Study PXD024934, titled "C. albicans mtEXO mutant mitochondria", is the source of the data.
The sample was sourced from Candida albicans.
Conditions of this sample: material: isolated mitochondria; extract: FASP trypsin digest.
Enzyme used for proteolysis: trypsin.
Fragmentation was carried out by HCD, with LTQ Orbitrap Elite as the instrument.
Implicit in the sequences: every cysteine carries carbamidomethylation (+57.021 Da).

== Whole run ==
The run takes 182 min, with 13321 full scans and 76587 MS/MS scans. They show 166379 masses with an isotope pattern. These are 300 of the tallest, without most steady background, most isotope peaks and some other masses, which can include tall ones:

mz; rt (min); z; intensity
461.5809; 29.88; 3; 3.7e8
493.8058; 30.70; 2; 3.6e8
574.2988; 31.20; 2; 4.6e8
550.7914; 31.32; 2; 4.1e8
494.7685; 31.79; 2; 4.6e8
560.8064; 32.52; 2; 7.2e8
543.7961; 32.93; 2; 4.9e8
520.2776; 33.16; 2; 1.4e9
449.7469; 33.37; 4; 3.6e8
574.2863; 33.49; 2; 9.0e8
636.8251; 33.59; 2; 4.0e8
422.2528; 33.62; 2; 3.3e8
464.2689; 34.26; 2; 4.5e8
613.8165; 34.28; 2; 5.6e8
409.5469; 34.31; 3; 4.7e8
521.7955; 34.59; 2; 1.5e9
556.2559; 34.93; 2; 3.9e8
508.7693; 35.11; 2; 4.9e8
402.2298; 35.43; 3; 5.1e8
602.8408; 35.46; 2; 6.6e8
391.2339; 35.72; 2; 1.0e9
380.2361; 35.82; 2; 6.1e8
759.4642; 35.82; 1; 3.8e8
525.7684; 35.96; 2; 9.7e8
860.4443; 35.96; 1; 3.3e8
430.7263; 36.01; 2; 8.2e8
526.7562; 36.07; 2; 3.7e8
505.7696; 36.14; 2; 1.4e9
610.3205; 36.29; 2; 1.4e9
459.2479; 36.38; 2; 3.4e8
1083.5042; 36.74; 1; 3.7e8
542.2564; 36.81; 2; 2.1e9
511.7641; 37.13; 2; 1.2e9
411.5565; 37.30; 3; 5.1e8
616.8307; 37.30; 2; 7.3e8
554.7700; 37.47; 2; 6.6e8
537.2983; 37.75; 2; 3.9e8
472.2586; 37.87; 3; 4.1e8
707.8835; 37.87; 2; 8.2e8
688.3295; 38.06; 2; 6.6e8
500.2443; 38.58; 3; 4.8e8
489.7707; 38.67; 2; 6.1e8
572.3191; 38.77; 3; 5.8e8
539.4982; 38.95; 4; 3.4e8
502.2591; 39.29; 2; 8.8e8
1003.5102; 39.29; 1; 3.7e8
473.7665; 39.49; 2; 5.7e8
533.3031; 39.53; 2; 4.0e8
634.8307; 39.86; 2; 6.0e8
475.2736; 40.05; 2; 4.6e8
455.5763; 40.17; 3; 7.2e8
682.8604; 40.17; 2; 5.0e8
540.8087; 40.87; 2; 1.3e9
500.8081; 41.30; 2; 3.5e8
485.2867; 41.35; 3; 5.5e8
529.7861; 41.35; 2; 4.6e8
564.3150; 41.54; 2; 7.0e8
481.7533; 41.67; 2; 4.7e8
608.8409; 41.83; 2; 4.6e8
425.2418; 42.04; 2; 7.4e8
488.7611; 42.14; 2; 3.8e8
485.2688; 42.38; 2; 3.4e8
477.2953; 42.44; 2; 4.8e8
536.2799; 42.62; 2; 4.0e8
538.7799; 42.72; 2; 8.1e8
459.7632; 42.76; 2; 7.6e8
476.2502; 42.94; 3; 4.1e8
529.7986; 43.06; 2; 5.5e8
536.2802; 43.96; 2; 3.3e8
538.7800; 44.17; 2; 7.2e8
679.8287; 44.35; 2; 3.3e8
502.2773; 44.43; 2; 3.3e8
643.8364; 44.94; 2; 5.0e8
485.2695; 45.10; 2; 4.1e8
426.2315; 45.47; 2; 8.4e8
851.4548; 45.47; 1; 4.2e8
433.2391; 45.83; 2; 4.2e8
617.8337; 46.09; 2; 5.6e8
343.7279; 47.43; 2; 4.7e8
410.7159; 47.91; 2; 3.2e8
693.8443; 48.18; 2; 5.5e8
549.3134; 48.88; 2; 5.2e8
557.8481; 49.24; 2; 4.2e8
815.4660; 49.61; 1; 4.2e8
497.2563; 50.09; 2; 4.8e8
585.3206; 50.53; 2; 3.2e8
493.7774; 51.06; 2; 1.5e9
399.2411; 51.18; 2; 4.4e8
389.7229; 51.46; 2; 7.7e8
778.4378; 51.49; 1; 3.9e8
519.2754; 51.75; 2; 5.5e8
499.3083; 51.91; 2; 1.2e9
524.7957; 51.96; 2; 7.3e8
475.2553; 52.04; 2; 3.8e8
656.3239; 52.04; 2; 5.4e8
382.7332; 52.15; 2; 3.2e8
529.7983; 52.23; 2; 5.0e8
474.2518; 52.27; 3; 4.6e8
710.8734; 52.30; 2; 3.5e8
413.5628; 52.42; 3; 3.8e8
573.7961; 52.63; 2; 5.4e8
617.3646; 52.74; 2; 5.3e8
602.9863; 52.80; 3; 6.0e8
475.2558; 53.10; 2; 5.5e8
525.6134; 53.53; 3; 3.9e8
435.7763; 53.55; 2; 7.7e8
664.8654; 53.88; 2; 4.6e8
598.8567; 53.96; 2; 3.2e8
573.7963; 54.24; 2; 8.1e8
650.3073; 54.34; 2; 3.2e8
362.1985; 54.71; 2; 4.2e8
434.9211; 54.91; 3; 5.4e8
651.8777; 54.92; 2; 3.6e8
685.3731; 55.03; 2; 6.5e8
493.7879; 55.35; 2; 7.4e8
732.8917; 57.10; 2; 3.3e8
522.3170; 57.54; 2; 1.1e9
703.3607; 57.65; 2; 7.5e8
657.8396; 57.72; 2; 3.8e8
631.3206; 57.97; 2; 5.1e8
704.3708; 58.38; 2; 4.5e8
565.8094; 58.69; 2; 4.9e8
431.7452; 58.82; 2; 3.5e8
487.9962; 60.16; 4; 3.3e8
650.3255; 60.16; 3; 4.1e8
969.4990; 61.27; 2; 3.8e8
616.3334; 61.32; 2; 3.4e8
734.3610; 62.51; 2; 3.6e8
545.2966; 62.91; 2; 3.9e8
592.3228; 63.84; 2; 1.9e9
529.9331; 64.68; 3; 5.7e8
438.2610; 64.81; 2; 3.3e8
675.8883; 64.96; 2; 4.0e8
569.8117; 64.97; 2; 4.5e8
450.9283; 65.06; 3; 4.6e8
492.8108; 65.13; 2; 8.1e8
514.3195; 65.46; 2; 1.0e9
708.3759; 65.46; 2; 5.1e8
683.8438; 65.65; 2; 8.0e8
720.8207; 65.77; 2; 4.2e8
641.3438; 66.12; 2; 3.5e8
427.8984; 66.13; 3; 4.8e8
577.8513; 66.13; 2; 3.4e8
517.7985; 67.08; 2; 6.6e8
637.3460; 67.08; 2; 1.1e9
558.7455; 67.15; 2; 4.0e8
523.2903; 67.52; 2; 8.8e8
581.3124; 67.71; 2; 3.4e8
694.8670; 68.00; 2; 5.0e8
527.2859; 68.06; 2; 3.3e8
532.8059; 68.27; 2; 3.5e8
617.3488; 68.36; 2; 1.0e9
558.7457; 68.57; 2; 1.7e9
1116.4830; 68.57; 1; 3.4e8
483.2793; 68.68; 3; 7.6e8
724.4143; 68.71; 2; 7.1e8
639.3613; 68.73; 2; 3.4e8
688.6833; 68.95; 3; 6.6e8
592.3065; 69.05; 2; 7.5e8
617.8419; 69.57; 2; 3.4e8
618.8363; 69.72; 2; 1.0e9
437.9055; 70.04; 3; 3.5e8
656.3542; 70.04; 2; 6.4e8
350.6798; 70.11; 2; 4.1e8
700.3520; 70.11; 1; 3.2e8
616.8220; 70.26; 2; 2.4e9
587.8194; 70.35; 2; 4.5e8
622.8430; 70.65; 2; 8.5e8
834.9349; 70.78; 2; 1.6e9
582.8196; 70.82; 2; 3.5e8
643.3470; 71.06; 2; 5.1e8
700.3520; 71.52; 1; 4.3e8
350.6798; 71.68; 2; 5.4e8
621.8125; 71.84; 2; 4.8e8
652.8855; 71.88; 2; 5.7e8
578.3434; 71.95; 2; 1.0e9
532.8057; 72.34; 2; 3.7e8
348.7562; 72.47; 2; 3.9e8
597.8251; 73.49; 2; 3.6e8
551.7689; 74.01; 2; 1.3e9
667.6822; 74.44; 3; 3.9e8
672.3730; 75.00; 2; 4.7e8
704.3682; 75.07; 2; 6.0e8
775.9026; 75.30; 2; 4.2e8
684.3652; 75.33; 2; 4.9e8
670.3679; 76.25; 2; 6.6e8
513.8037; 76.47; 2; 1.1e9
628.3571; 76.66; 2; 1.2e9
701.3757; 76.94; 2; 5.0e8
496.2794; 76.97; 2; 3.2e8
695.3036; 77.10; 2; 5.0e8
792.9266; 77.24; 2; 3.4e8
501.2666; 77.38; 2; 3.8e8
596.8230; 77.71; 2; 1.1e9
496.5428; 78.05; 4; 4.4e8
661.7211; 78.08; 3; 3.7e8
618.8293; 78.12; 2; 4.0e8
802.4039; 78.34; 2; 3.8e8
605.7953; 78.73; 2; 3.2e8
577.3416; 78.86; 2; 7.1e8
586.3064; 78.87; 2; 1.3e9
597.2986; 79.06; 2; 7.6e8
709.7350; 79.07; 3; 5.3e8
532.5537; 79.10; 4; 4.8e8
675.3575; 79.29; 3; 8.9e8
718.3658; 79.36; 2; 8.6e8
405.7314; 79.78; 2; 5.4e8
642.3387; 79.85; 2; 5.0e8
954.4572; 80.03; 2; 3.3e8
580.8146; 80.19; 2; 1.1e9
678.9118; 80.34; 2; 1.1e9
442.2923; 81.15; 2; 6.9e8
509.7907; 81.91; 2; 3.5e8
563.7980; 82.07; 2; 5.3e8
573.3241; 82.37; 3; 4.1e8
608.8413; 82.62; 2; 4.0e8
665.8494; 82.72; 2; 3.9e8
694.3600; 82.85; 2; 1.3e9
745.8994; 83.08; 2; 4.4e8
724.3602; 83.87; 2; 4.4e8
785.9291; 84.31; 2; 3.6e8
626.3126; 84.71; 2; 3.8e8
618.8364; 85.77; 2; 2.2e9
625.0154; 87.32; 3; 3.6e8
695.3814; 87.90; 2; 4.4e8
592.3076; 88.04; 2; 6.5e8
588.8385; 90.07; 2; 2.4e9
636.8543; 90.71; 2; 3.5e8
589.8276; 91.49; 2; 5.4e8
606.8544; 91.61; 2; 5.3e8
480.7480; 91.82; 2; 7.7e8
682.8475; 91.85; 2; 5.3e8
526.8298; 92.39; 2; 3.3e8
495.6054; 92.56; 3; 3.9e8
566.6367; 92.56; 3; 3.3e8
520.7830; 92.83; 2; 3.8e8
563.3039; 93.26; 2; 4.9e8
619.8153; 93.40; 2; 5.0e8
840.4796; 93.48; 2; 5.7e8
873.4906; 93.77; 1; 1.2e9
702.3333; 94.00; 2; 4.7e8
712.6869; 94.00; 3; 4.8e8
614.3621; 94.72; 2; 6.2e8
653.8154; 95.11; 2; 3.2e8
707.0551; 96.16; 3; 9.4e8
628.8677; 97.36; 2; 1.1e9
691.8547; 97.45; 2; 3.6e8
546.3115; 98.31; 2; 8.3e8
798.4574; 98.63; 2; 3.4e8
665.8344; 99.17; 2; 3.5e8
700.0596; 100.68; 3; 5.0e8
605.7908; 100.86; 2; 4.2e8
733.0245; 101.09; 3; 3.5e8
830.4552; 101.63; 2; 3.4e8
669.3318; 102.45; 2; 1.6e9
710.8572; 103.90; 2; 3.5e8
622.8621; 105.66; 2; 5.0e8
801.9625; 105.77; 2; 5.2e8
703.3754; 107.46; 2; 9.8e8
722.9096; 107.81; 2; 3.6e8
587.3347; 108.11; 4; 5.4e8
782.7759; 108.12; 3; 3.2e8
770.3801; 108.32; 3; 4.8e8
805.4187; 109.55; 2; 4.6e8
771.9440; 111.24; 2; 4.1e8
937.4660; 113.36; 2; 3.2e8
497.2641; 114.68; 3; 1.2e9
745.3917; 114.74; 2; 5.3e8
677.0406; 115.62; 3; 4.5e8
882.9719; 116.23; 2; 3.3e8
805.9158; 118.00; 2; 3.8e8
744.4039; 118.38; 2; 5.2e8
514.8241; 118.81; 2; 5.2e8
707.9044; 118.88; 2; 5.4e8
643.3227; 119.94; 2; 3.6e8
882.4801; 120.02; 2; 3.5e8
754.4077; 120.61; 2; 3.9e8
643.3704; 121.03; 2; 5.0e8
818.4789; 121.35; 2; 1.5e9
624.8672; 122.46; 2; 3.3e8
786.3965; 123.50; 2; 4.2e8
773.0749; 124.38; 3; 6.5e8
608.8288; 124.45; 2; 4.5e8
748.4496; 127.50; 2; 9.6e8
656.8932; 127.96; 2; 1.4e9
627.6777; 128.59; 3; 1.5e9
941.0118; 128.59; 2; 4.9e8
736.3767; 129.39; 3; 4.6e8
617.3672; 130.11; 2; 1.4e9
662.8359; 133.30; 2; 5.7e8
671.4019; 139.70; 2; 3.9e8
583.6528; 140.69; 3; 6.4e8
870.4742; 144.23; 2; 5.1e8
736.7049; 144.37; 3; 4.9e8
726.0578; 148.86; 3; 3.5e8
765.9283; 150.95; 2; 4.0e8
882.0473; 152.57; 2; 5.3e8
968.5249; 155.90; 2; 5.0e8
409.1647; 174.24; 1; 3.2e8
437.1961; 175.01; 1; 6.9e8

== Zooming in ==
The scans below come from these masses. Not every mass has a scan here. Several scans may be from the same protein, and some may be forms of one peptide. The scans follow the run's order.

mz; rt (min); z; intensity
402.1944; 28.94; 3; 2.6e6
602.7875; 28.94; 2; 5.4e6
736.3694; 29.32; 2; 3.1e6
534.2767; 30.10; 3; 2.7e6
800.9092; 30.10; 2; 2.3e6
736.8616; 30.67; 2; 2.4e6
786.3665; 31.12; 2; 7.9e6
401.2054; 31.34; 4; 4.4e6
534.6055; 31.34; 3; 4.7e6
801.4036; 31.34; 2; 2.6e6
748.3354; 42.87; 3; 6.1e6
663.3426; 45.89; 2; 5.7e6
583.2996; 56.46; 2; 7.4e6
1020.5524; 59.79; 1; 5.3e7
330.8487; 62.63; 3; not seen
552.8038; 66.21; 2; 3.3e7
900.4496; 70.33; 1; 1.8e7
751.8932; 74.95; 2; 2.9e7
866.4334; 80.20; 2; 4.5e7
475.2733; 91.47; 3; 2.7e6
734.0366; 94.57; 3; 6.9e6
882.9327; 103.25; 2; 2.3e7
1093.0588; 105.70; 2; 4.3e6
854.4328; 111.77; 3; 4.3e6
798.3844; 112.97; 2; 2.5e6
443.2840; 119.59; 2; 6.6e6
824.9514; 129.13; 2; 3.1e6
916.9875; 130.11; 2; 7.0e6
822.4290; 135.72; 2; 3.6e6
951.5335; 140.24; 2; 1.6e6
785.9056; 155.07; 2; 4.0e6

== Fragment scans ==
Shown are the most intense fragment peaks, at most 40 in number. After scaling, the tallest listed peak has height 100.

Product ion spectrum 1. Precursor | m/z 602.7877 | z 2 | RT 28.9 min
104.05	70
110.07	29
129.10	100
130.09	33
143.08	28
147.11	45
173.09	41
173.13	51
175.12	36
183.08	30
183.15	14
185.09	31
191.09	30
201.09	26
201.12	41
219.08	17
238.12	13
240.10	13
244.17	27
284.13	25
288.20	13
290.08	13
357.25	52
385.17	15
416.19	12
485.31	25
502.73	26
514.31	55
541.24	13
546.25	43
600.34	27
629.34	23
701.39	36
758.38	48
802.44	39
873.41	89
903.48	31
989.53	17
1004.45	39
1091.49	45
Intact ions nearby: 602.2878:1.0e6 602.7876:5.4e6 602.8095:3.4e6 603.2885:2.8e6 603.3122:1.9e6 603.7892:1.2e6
Suggested sequence: LSMDEDNRPK
Assignment confidence: firm, 99%
Source protein: Oxysterol-binding protein related protein (OSH2, A0A1D8PE79)
Labelled peaks:
immonium M 104.05
y1-18 129.10
y1-17 130.09
y1 147.11
a2 173.13
SM-28 internal 191.09
b2 201.12
SM internal 219.08
y2 244.17
y8^2+ 502.73
y4 514.31
y9^2+ 546.25
y5 629.34
y6 758.38
y7 873.41
y8 1004.45
y9 1091.49

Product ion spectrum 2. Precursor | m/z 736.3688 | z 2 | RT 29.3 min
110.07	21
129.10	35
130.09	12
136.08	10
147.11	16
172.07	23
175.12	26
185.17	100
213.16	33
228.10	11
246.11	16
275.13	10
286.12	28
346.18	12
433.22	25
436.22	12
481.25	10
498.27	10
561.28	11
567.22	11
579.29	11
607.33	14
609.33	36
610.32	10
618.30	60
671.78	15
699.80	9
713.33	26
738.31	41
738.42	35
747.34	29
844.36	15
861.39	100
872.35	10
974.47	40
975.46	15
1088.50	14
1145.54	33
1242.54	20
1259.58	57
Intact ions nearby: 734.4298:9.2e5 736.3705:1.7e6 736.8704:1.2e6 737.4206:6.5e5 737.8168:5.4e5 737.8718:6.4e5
Suggested sequence: IVNGNINEGQSGNR
Assignment confidence: firm, 99%
Source protein: Oxysterol-binding protein related protein (OSH2, A0A1D8PE79)
Labelled peaks:
NG internal 172.07
y1 175.12
a2 185.17
b2 213.16
NGN internal 286.12
y3 346.18
y4 433.22
b5-17 481.25
b5 498.27
y5 561.28
y6 618.30
y7 747.34
y8-17 844.36
y8 861.39
y9 974.47
y11 1145.54
y12-17 1242.54
y12 1259.58

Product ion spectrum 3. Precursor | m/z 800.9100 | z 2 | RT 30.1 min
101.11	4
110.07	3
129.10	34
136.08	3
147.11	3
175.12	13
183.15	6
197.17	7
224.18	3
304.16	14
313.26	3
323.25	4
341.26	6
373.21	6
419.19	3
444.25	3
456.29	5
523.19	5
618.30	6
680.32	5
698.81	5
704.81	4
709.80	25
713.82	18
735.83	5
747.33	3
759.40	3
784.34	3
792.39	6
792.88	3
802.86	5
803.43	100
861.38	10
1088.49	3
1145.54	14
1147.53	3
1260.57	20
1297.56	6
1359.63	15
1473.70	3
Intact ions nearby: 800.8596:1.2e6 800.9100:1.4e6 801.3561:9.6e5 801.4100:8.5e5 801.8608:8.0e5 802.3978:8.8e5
Relative to scan 2, this peptide measures about 129.08 Da heavier. Shared peaks include that scan's y1, y6, y7, y8 and y11.
Suggested sequence: KIVN[+0.9840]GNINEGQSGNR
Assignment confidence: firm, 99%
Source protein: Oxysterol-binding protein related protein (OSH2, A0A1D8PE79)
Labelled peaks:
a1 101.11
y1 175.12
b2-18 224.18
a3 313.26
b3-18 323.25
b3 341.26
b4 456.29
y6 618.30
y13^2+ 680.32
y7 747.33
precursor-17^2+ 792.39
y8 861.38
y11 1145.54
y12 1260.57
y13 1359.63

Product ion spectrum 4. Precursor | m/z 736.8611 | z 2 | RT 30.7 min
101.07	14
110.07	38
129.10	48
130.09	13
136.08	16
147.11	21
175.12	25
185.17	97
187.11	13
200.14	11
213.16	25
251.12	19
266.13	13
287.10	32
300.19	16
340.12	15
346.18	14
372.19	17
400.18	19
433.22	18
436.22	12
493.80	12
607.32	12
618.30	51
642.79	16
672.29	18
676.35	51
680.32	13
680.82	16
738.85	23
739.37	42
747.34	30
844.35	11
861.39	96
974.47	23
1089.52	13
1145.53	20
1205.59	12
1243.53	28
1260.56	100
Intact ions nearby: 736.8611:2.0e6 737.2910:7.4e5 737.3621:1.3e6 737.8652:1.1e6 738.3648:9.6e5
Compared with scan 2, the neutral mass is about 0.98 Da heavier. Recurring here: scan 2's y1, y3, y4, y6, y7, y8, y9 and y11. Shifted by that mass: that scan's y12 to 1260.56.
Suggested sequence: IVN[+0.9840]GNINEGQSGNR
Assignment confidence: good, 95%
Source protein: Oxysterol-binding protein related protein (OSH2, A0A1D8PE79)
Labelled peaks:
immonium Q 101.07
y1 175.12
a2 185.17
b2 213.16
N[+0.9840]GN internal 287.10
a3 300.19
y3 346.18
N[+0.9840]GNI internal 400.18
y4 433.22
y6 618.30
y13^2+ 680.32
y13^2+ isotope 680.82
y7 747.34
y8-17 844.35
y8 861.39
y9 974.47
y11 1145.53
y12-17 1243.53
y12 1260.56

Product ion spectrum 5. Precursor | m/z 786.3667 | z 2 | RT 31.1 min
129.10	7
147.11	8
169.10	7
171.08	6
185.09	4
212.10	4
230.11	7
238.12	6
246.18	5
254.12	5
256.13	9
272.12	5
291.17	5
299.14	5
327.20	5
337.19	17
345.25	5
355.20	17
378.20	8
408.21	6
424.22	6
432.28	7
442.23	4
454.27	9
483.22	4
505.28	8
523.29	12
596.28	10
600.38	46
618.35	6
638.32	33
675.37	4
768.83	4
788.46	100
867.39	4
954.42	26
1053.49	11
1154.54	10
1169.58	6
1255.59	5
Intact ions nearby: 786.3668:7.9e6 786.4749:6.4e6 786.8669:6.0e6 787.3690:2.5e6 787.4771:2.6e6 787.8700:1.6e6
Suggested sequence: AGTSTTVSNDPYSGSK
Assignment confidence: firm, 99%
Source protein: Oxysterol-binding protein related protein (OSH2, A0A1D8PE79)
Labelled peaks:
y1-18 129.10
y1 147.11
b3-18 212.10
b3 230.11
y3 291.17
b4-18 299.14
y4 378.20
y6 638.32
y8 867.39
y9 954.42
y10 1053.49
y11 1154.54
y12 1255.59

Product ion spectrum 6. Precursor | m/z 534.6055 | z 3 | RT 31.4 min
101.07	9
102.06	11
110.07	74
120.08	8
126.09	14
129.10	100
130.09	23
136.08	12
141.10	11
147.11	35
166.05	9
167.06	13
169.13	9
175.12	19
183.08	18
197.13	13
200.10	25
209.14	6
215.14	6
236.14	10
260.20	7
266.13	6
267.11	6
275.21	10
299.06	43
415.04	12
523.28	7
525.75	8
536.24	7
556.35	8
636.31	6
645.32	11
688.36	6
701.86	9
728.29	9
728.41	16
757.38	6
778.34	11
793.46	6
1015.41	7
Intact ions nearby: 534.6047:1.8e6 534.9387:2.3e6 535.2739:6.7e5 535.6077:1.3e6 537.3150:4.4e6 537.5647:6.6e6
Suggested sequence: AQIEDDHYNQLKK
Assignment confidence: firm, 99%
Source protein: Rgd1p (RGD1, A0A1D8PDP3)
Labelled peaks:
immonium Q 101.07
immonium E 102.06
immonium H 110.07
y1-18 129.10
y1-17 130.09
immonium Y 136.08
y1 147.11
b2-17 183.08
b2 200.10
y2 275.21
y8^2+ 523.28
y10-18^2+ 636.31
y10^2+ 645.32
y11^2+ 701.86
y12-17^2+ 757.38
y6 793.46

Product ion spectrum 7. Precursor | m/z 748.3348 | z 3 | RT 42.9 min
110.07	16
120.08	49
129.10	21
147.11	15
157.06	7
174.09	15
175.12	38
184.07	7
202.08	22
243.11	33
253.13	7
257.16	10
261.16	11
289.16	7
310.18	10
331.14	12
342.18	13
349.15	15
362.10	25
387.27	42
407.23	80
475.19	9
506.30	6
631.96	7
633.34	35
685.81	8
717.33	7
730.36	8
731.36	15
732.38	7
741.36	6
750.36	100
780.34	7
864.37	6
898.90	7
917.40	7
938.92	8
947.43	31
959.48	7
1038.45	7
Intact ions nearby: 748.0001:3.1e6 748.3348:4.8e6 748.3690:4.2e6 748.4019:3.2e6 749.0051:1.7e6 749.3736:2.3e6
Suggested sequence: NSFPSFEHHEIHSSSEENK with an M+1 precursor
Assignment confidence: good, 90%
Source protein: Mitochondrial distribution and morphology protein 10 (MDM10, Q59LL4)
Labelled peaks:
immonium H 110.07
immonium F 120.08
y1-18 129.10
y1 147.11
a2 174.09
b2-18 184.07
b2 202.08
y2 261.16
b3-18 331.14
b3 349.15
y16^3+ 631.96
y12^2+ 717.33
y7 780.34
y15^2+ 898.90
y8 917.40
y16^2+ 947.43

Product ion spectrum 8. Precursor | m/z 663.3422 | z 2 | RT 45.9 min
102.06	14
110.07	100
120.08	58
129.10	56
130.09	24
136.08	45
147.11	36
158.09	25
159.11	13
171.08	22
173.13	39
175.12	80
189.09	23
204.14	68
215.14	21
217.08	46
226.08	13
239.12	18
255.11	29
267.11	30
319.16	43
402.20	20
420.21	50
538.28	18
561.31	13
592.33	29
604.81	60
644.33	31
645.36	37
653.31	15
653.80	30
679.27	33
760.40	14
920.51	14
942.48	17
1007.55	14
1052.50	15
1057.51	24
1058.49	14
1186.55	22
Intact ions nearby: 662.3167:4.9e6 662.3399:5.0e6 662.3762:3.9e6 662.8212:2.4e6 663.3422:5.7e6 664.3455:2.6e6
Suggested sequence: TDTSTNLGSSLTK with an M+1 precursor
Assignment confidence: good, 90%
Source protein: Rgd1p (RGD1, A0A1D8PDP3)
Labelled peaks:
y1-18 129.10
y1-17 130.09
y1 147.11
a2 189.09
b2 217.08
y6 592.33
y9 920.51
y10 1007.55

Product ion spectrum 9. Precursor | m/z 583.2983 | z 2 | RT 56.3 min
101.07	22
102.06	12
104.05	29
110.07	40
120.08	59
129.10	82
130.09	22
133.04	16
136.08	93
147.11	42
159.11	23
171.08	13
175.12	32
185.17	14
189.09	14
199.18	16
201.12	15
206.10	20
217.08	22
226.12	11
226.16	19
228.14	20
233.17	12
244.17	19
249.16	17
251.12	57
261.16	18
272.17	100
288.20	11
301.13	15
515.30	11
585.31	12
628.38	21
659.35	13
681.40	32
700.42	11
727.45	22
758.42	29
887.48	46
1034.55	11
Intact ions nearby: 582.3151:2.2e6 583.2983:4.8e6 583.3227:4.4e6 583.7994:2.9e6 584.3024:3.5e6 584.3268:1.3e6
Suggested sequence: MFCVIRPDK
Assignment confidence: firm, 99%
Source protein: Oxysterol-binding protein related protein (OSH2, A0A1D8PE79)
Labelled peaks:
immonium M 104.05
immonium F 120.08
y1-18 129.10
y1-17 130.09
immonium C(cam) 133.04
y1 147.11
a2 251.12
y4 515.30
y5 628.38
y6 727.45
y7 887.48
y8 1034.55

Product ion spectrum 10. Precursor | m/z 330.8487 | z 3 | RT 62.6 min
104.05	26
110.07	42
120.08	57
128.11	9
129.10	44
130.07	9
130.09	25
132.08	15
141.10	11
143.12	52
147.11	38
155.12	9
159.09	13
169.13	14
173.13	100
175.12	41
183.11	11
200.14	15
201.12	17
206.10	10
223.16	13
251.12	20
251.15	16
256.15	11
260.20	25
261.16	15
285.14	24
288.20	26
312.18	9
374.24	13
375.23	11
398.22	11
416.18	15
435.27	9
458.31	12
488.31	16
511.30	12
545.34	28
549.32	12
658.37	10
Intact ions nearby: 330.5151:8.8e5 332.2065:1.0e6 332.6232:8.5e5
Suggested sequence: SLMFHLNK with an M+1 precursor
Assignment confidence: firm, 99%
Source protein: Rgd1p (RGD1, A0A1D8PDP3)
Labelled peaks:
immonium M 104.05
immonium H 110.07
immonium F 120.08
y1-18 129.10
y1-17 130.09
y1 147.11
a2 173.13
b2-18 183.11
b2 201.12
HL-28 internal 223.16
HL internal 251.15
y4^2+ 256.15
y2 261.16
FH internal 285.14
y3 374.24
FHL internal 398.22
MFH internal 416.18
y4 511.30
y5 658.37

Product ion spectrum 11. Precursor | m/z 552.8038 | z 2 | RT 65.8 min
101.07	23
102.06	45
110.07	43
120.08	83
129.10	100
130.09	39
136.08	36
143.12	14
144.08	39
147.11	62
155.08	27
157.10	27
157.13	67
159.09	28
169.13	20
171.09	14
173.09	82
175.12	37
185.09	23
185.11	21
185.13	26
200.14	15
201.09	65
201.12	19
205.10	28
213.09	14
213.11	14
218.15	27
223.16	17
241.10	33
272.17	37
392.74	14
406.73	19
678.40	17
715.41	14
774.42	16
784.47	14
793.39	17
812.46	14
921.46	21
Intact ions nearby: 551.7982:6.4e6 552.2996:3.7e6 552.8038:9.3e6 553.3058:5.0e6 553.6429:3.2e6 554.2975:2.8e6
Suggested sequence: TMSPGLSAALR with an M+1 precursor
Assignment confidence: speculative, 30%
Source protein: Mitochondrial distribution and morphology protein 10 (MDM10, Q59LL4), if the peptide is right
Labelled peaks:
y1 175.12
a2 205.10
y8^2+ 392.74
y8 784.47

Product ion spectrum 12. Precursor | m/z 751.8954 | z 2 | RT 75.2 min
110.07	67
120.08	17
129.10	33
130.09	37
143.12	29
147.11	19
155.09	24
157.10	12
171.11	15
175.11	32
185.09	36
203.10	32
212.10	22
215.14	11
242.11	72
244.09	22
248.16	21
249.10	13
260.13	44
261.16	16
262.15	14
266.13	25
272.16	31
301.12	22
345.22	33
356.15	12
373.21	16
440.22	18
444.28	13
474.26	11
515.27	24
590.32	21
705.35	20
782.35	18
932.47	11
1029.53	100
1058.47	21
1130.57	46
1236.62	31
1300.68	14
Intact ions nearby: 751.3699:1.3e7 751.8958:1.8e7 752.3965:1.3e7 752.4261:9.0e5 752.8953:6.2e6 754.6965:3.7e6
Suggested sequence: TTGITPNLDSIENK
Assignment confidence: firm, 99%
Source protein: DUF1748-domain-containing protein (CAALFM_C302270WA, A0A1D8PJE5)
Labelled peaks:
y1-18 129.10
y1-17 130.09
GI-28 internal 143.12
y1 147.11
GI internal 171.11
a2 175.11
b2-18 185.09
b2 203.10
PN internal 212.10
IT internal 215.14
b3-18 242.11
EN internal 244.09
b3 260.13
y2 261.16
TGI internal 272.16
a4 345.22
b4 373.21
PNLD internal 440.22
b5 474.26
y9^2+ 515.27
y5 590.32
y6 705.35
y8 932.47
y9 1029.53
y10 1130.57
y12 1300.68

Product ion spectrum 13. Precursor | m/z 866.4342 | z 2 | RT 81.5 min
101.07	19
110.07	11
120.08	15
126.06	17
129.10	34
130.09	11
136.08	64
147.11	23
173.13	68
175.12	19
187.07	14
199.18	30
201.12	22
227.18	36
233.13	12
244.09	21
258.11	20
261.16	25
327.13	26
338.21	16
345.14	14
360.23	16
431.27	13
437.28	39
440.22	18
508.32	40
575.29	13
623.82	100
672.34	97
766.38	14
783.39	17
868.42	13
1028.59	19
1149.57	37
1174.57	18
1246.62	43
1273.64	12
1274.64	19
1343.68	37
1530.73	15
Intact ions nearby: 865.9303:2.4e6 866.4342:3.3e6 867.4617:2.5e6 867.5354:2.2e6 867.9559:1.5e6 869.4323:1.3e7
Suggested sequence: DQTIMDPVATTNNAIK
Assignment confidence: good, 85%
Source protein: Oxysterol-binding protein related protein (OSH2, A0A1D8PE79)
Labelled peaks:
immonium Q 101.07
y1-18 129.10
y1-17 130.09
y1 147.11
b2 244.09
b3-18 327.13
b3 345.14
b4-18 440.22
y10 1028.59
y12 1274.64
Another precursor seems to contribute: LIYPPPASQFTTQNR/2 at m/z 866.96, with y1 175.12, b2 227.18, y6 766.38, y10 1149.57, y11 1246.62, y12 1343.68

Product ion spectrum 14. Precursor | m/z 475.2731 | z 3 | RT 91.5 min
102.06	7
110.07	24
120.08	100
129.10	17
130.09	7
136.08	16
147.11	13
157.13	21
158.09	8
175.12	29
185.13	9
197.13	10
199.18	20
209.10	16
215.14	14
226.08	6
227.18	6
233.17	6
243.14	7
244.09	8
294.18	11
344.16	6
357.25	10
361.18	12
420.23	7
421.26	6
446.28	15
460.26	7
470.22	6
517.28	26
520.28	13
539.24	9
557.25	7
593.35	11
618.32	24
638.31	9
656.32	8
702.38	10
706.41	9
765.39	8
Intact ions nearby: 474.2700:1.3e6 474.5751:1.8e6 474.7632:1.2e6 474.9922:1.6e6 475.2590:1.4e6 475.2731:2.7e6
Suggested sequence: TNDYLLLPHPLK
Assignment confidence: speculative, 25%
Close rivals: TLPTTDPLVPELK (speculative, 15%)
Source protein: non-specific serine/threonine protein kinase (IRE1, A0A1D8PE76), if the peptide is right
Labelled peaks, assuming the first:
immonium H 110.07
y1-18 129.10
y1-17 130.09
immonium Y 136.08
y1 147.11
y3 357.25

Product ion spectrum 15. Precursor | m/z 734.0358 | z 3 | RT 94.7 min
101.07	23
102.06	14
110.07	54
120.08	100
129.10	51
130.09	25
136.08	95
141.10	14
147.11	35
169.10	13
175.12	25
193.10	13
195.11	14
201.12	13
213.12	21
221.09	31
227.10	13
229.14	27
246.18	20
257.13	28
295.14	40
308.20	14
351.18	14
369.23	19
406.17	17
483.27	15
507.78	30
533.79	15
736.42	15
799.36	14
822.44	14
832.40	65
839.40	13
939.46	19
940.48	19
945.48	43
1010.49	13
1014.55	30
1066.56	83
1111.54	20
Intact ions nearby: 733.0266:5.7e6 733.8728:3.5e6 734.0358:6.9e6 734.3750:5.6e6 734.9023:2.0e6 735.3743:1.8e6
Suggested sequence: VNHLLQEEGSFLGYENPPR with an M+1 precursor
Assignment confidence: good, 90%
Source protein: Oxysterol-binding protein related protein (OSH2, A0A1D8PE79)
Labelled peaks:
immonium Q 101.07
immonium E 102.06
immonium H 110.07
immonium F 120.08
immonium Y 136.08
y1 175.12
b3 351.18
y3 369.23
y4 483.27
y7 832.40
y8 945.48

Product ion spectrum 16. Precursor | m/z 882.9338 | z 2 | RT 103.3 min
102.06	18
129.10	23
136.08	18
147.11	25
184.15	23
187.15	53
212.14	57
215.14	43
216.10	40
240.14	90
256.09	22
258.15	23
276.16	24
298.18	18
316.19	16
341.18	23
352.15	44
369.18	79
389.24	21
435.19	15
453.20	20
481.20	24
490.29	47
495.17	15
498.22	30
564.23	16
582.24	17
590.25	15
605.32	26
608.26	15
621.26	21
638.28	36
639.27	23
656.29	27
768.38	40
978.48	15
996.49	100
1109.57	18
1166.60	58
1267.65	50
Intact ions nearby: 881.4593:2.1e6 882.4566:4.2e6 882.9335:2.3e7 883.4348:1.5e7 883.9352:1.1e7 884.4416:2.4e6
Suggested sequence: no peptide assigned

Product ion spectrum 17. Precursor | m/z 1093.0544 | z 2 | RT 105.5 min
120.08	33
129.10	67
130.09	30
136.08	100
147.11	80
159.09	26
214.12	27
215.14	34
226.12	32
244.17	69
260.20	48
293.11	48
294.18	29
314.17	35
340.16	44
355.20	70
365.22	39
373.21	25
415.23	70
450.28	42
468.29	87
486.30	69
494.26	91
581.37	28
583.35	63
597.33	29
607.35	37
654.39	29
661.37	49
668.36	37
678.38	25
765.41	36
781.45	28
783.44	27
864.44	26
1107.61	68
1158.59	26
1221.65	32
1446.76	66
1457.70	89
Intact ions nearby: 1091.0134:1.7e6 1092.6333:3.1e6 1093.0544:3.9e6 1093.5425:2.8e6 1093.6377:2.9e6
Suggested sequence: unidentified
Some peaks fit a peptide that may have been co-isolated: ALYEFNPQNPQVEAPLEPK/2 at m/z 1092.55, with y1 147.11, y2 244.17, y4 486.30, y5 583.35, y10 1107.61, y11 1221.65, y13 1446.76

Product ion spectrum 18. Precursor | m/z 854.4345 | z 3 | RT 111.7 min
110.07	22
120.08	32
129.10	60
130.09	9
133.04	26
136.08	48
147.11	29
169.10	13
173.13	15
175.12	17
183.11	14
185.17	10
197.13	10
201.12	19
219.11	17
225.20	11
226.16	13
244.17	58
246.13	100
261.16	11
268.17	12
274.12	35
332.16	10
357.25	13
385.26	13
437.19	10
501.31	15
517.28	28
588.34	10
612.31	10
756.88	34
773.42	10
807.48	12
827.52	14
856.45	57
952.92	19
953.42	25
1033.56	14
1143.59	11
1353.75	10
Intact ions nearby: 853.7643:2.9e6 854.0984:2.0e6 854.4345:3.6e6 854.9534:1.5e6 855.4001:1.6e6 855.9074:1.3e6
Suggested sequence: CLYNLGDATSHNFTNINPAVIPK with an M+2 precursor
Assignment confidence: tentative, 60%
Source protein: Mitochondrial distribution and morphology protein 10 (MDM10, Q59LL4), if the peptide is right
Labelled peaks:
immonium H 110.07
immonium F 120.08
y1-18 129.10
y1-17 130.09
a1 133.04
immonium Y 136.08
y1 147.11
PA internal 169.10
y2-18 226.16
y2 244.17
a2 246.13
PAV internal 268.17
b2 274.12
y3 357.25
b3 437.19
y21^2+ 1143.59

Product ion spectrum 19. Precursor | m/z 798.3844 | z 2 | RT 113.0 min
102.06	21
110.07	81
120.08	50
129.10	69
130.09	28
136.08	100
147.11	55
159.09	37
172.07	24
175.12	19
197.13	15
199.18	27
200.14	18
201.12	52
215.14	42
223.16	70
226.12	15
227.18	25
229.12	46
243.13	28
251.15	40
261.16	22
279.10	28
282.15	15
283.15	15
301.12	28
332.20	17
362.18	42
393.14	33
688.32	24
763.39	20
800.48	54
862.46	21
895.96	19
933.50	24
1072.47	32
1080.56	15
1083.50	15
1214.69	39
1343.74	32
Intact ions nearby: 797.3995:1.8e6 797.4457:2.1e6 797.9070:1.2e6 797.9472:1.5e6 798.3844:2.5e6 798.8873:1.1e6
Suggested sequence: NGELVEEELYSWK
Assignment confidence: good, 90%
Source protein: Oxysterol-binding protein related protein (OSH2, A0A1D8PE79)
Labelled peaks:
immonium E 102.06
y1-18 129.10
y1-17 130.09
immonium Y 136.08
y1 147.11
immonium W 159.09
b2 172.07
b3 301.12
y8 1083.50

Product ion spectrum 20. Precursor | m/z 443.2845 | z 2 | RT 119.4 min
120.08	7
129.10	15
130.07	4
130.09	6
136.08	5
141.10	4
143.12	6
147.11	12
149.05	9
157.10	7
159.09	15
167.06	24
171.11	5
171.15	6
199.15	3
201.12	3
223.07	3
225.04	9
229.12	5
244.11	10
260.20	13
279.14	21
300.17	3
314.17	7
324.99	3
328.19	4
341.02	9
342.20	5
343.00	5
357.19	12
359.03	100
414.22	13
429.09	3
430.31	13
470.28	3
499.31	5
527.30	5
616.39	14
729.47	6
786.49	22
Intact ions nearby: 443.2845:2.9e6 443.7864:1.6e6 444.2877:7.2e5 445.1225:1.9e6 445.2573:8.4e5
Suggested sequence: VGLWGILK
Assignment confidence: firm, 99%
Source protein: Oxysterol-binding protein related protein (OSH2, A0A1D8PE79)
Labelled peaks:
a2 129.10
y1-17 130.09
y1 147.11
b2 157.10
immonium W 159.09
y2 260.20
GLW internal 357.19
GLWG internal 414.22
y4 430.31
LWGI internal 470.28
y5 616.39
y6 729.47
y7 786.49

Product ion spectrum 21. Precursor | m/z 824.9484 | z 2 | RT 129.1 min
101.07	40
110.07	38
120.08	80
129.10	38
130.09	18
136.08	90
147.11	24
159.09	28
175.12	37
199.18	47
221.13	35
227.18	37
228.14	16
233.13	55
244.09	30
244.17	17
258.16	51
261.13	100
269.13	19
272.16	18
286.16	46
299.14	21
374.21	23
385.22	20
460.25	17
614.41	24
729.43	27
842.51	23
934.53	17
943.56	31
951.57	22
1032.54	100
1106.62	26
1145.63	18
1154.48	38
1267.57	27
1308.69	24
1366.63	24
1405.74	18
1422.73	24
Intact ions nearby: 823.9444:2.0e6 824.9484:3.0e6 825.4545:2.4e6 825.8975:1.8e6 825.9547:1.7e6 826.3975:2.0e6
Suggested sequence: ILNSDYTIDVLLNR
Assignment confidence: good, 90%
Source protein: Rgd1p (RGD1, A0A1D8PDP3)
Labelled peaks:
immonium Y 136.08
y1 175.12
a2 199.18
b2 227.18
y3-17 385.22
y5 614.41
y6 729.43
y7 842.51
y8 943.56
y9 1106.62
y11 1308.69
y12 1422.73

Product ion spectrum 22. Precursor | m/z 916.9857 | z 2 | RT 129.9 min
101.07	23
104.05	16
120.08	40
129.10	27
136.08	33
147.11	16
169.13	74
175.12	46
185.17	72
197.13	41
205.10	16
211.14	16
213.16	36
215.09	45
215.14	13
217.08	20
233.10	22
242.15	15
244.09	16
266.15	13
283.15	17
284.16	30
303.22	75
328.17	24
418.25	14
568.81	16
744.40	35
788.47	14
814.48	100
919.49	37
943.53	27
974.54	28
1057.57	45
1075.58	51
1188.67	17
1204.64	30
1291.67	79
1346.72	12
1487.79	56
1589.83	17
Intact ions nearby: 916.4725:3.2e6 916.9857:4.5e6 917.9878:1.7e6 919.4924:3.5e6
Suggested sequence: MTLPVSFNEPTSLLQR
Assignment confidence: firm, 99%
Source protein: Oxysterol-binding protein related protein (OSH2, A0A1D8PE79)
Labelled peaks:
immonium Q 101.07
immonium M 104.05
immonium F 120.08
PV-28 internal 169.13
y1 175.12
PV internal 197.13
a2 205.10
LP internal 211.14
b2-18 215.09
TL internal 215.14
b2 233.10
LQ internal 242.15
NE internal 244.09
PVS-18 internal 266.15
PVS internal 284.16
b3-18 328.17
y13^2+ 744.40
y7 814.48
y8 943.53
y9 1057.57
y10 1204.64
y11 1291.67
y13 1487.79
Another precursor seems to contribute: IVSEDCLLQVDQSAITGESLAVDKR/3 at m/z 916.14, with b2 213.16, y2 303.22, y3 418.25, y7 788.47, y10 1075.58, y11 1188.67

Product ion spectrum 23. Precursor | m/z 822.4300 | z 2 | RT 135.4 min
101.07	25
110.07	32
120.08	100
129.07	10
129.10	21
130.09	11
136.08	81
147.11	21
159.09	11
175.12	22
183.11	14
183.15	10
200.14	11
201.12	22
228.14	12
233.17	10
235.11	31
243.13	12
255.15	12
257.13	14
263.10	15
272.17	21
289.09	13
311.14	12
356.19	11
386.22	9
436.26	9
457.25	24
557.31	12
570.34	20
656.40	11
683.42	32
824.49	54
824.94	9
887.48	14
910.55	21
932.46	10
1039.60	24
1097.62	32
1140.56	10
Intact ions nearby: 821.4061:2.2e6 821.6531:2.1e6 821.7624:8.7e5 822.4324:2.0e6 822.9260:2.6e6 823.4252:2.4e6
Suggested sequence: DFDNLENILIANPR
Assignment confidence: firm, 99%
Source protein: Oxysterol-binding protein related protein (OSH2, A0A1D8PE79)
Labelled peaks:
immonium F 120.08
y1 175.12
a2 235.11
y2-17 255.15
b2 263.10
y2 272.17
y3 386.22
y4 457.25
y5 570.34
y6 683.42
y8 910.55
y9 1039.60

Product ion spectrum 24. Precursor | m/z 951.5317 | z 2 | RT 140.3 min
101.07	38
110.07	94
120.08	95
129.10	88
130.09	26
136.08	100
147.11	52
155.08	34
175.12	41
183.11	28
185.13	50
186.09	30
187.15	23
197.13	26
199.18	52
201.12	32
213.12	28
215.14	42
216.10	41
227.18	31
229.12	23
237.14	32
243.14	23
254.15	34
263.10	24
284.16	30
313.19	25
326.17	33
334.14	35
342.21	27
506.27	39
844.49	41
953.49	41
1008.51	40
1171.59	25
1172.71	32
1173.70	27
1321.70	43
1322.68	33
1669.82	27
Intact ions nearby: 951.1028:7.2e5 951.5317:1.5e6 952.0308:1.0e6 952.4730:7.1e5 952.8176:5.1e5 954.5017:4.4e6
Suggested sequence: none found

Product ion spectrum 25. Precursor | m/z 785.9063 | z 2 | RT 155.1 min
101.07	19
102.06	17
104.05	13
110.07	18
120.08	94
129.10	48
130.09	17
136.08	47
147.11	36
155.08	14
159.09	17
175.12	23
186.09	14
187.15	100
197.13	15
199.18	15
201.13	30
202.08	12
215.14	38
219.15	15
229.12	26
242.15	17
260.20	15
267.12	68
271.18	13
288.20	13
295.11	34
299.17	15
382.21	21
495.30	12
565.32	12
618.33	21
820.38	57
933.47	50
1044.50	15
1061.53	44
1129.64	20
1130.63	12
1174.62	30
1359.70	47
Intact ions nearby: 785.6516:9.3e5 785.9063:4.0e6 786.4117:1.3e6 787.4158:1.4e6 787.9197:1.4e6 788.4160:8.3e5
Suggested sequence: MYFPGSALEAMIIK
Assignment confidence: good, 90%
Source protein: Mitochondrial distribution and morphology protein 10 (MDM10, Q59LL4)
Labelled peaks:
immonium E 102.06
immonium M 104.05
immonium F 120.08
y1-18 129.10
y1-17 130.09
immonium Y 136.08
y1 147.11
y2 260.20
a2 267.12
b2 295.11
y11^2+ 565.32
y11 1129.64

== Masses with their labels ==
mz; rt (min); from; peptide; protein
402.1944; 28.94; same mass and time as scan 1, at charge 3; LSMDEDNRPK; OSH2
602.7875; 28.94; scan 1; LSMDEDNRPK; OSH2
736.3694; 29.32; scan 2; IVNGNINEGQSGNR; OSH2
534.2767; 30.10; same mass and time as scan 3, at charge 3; KIVN[+0.9840]GNINEGQSGNR; OSH2
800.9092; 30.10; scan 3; KIVN[+0.9840]GNINEGQSGNR; OSH2
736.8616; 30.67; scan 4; IVN[+0.9840]GNINEGQSGNR; OSH2
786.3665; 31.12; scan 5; AGTSTTVSNDPYSGSK; OSH2
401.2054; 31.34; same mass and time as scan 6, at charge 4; AQIEDDHYNQLKK; RGD1
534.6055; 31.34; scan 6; AQIEDDHYNQLKK; RGD1
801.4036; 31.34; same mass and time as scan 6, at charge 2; AQIEDDHYNQLKK; RGD1
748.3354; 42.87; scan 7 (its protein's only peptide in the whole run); NSFPSFEHHEIHSSSEENK with an M+1 precursor; MDM10 (rests on one peptide)
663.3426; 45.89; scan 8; TDTSTNLGSSLTK with an M+1 precursor; RGD1
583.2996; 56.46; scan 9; MFCVIRPDK; OSH2
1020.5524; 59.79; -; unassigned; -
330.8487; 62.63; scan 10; SLMFHLNK with an M+1 precursor; RGD1
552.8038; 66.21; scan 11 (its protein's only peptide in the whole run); TMSPGLSAALR with an M+1 precursor (only a guess); MDM10, if the peptide is right (rests on one peptide)
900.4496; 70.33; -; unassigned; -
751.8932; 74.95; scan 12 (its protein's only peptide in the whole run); TTGITPNLDSIENK; DUF1748-domain-containing protein (A0A1D8PJE5) (rests on one peptide)
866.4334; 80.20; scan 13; DQTIMDPVATTNNAIK; OSH2
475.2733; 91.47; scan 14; TNDYLLLPHPLK (only a guess); IRE1, if the peptide is right
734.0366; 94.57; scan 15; VNHLLQEEGSFLGYENPPR with an M+1 precursor; OSH2
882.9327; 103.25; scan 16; unassigned; -
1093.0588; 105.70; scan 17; unassigned; -
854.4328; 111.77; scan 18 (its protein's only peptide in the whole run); CLYNLGDATSHNFTNINPAVIPK with an M+2 precursor (uncertain); MDM10, if the peptide is right (rests on one peptide)
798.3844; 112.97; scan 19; NGELVEEELYSWK; OSH2
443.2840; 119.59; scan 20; VGLWGILK; OSH2
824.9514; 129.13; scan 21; ILNSDYTIDVLLNR; RGD1
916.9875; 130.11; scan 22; MTLPVSFNEPTSLLQR; OSH2
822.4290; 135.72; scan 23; DFDNLENILIANPR; OSH2
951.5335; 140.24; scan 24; unassigned; -
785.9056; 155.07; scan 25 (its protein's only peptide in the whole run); MYFPGSALEAMIIK; MDM10 (rests on one peptide)

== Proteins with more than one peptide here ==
- Scans 1, 2, 3, 4, 5, 9, 13, 15, 19, 20, 22 and 23: 11 peptides of Oxysterol-binding protein related protein (OSH2, A0A1D8PE79). These scans cover residues 161-174, 246-261, 879-897, 900-917, 927-942, 1053-1061, 1067-1079, 1156-1170 and 1182-1197 of its 1318 residues.
- Scans 6, 8, 10 and 21: 4 peptides of Rgd1p (RGD1, A0A1D8PDP3). These scans cover residues 9-21, 52-65, 84-96 and 614-621 of its 677 residues.
- Scans 7 and 25: 2 peptides of Mitochondrial distribution and morphology protein 10 (MDM10, Q59LL4). These scans cover residues 127-140 and 311-329 of its 473 residues. Scans 11 and 18 may belong here too.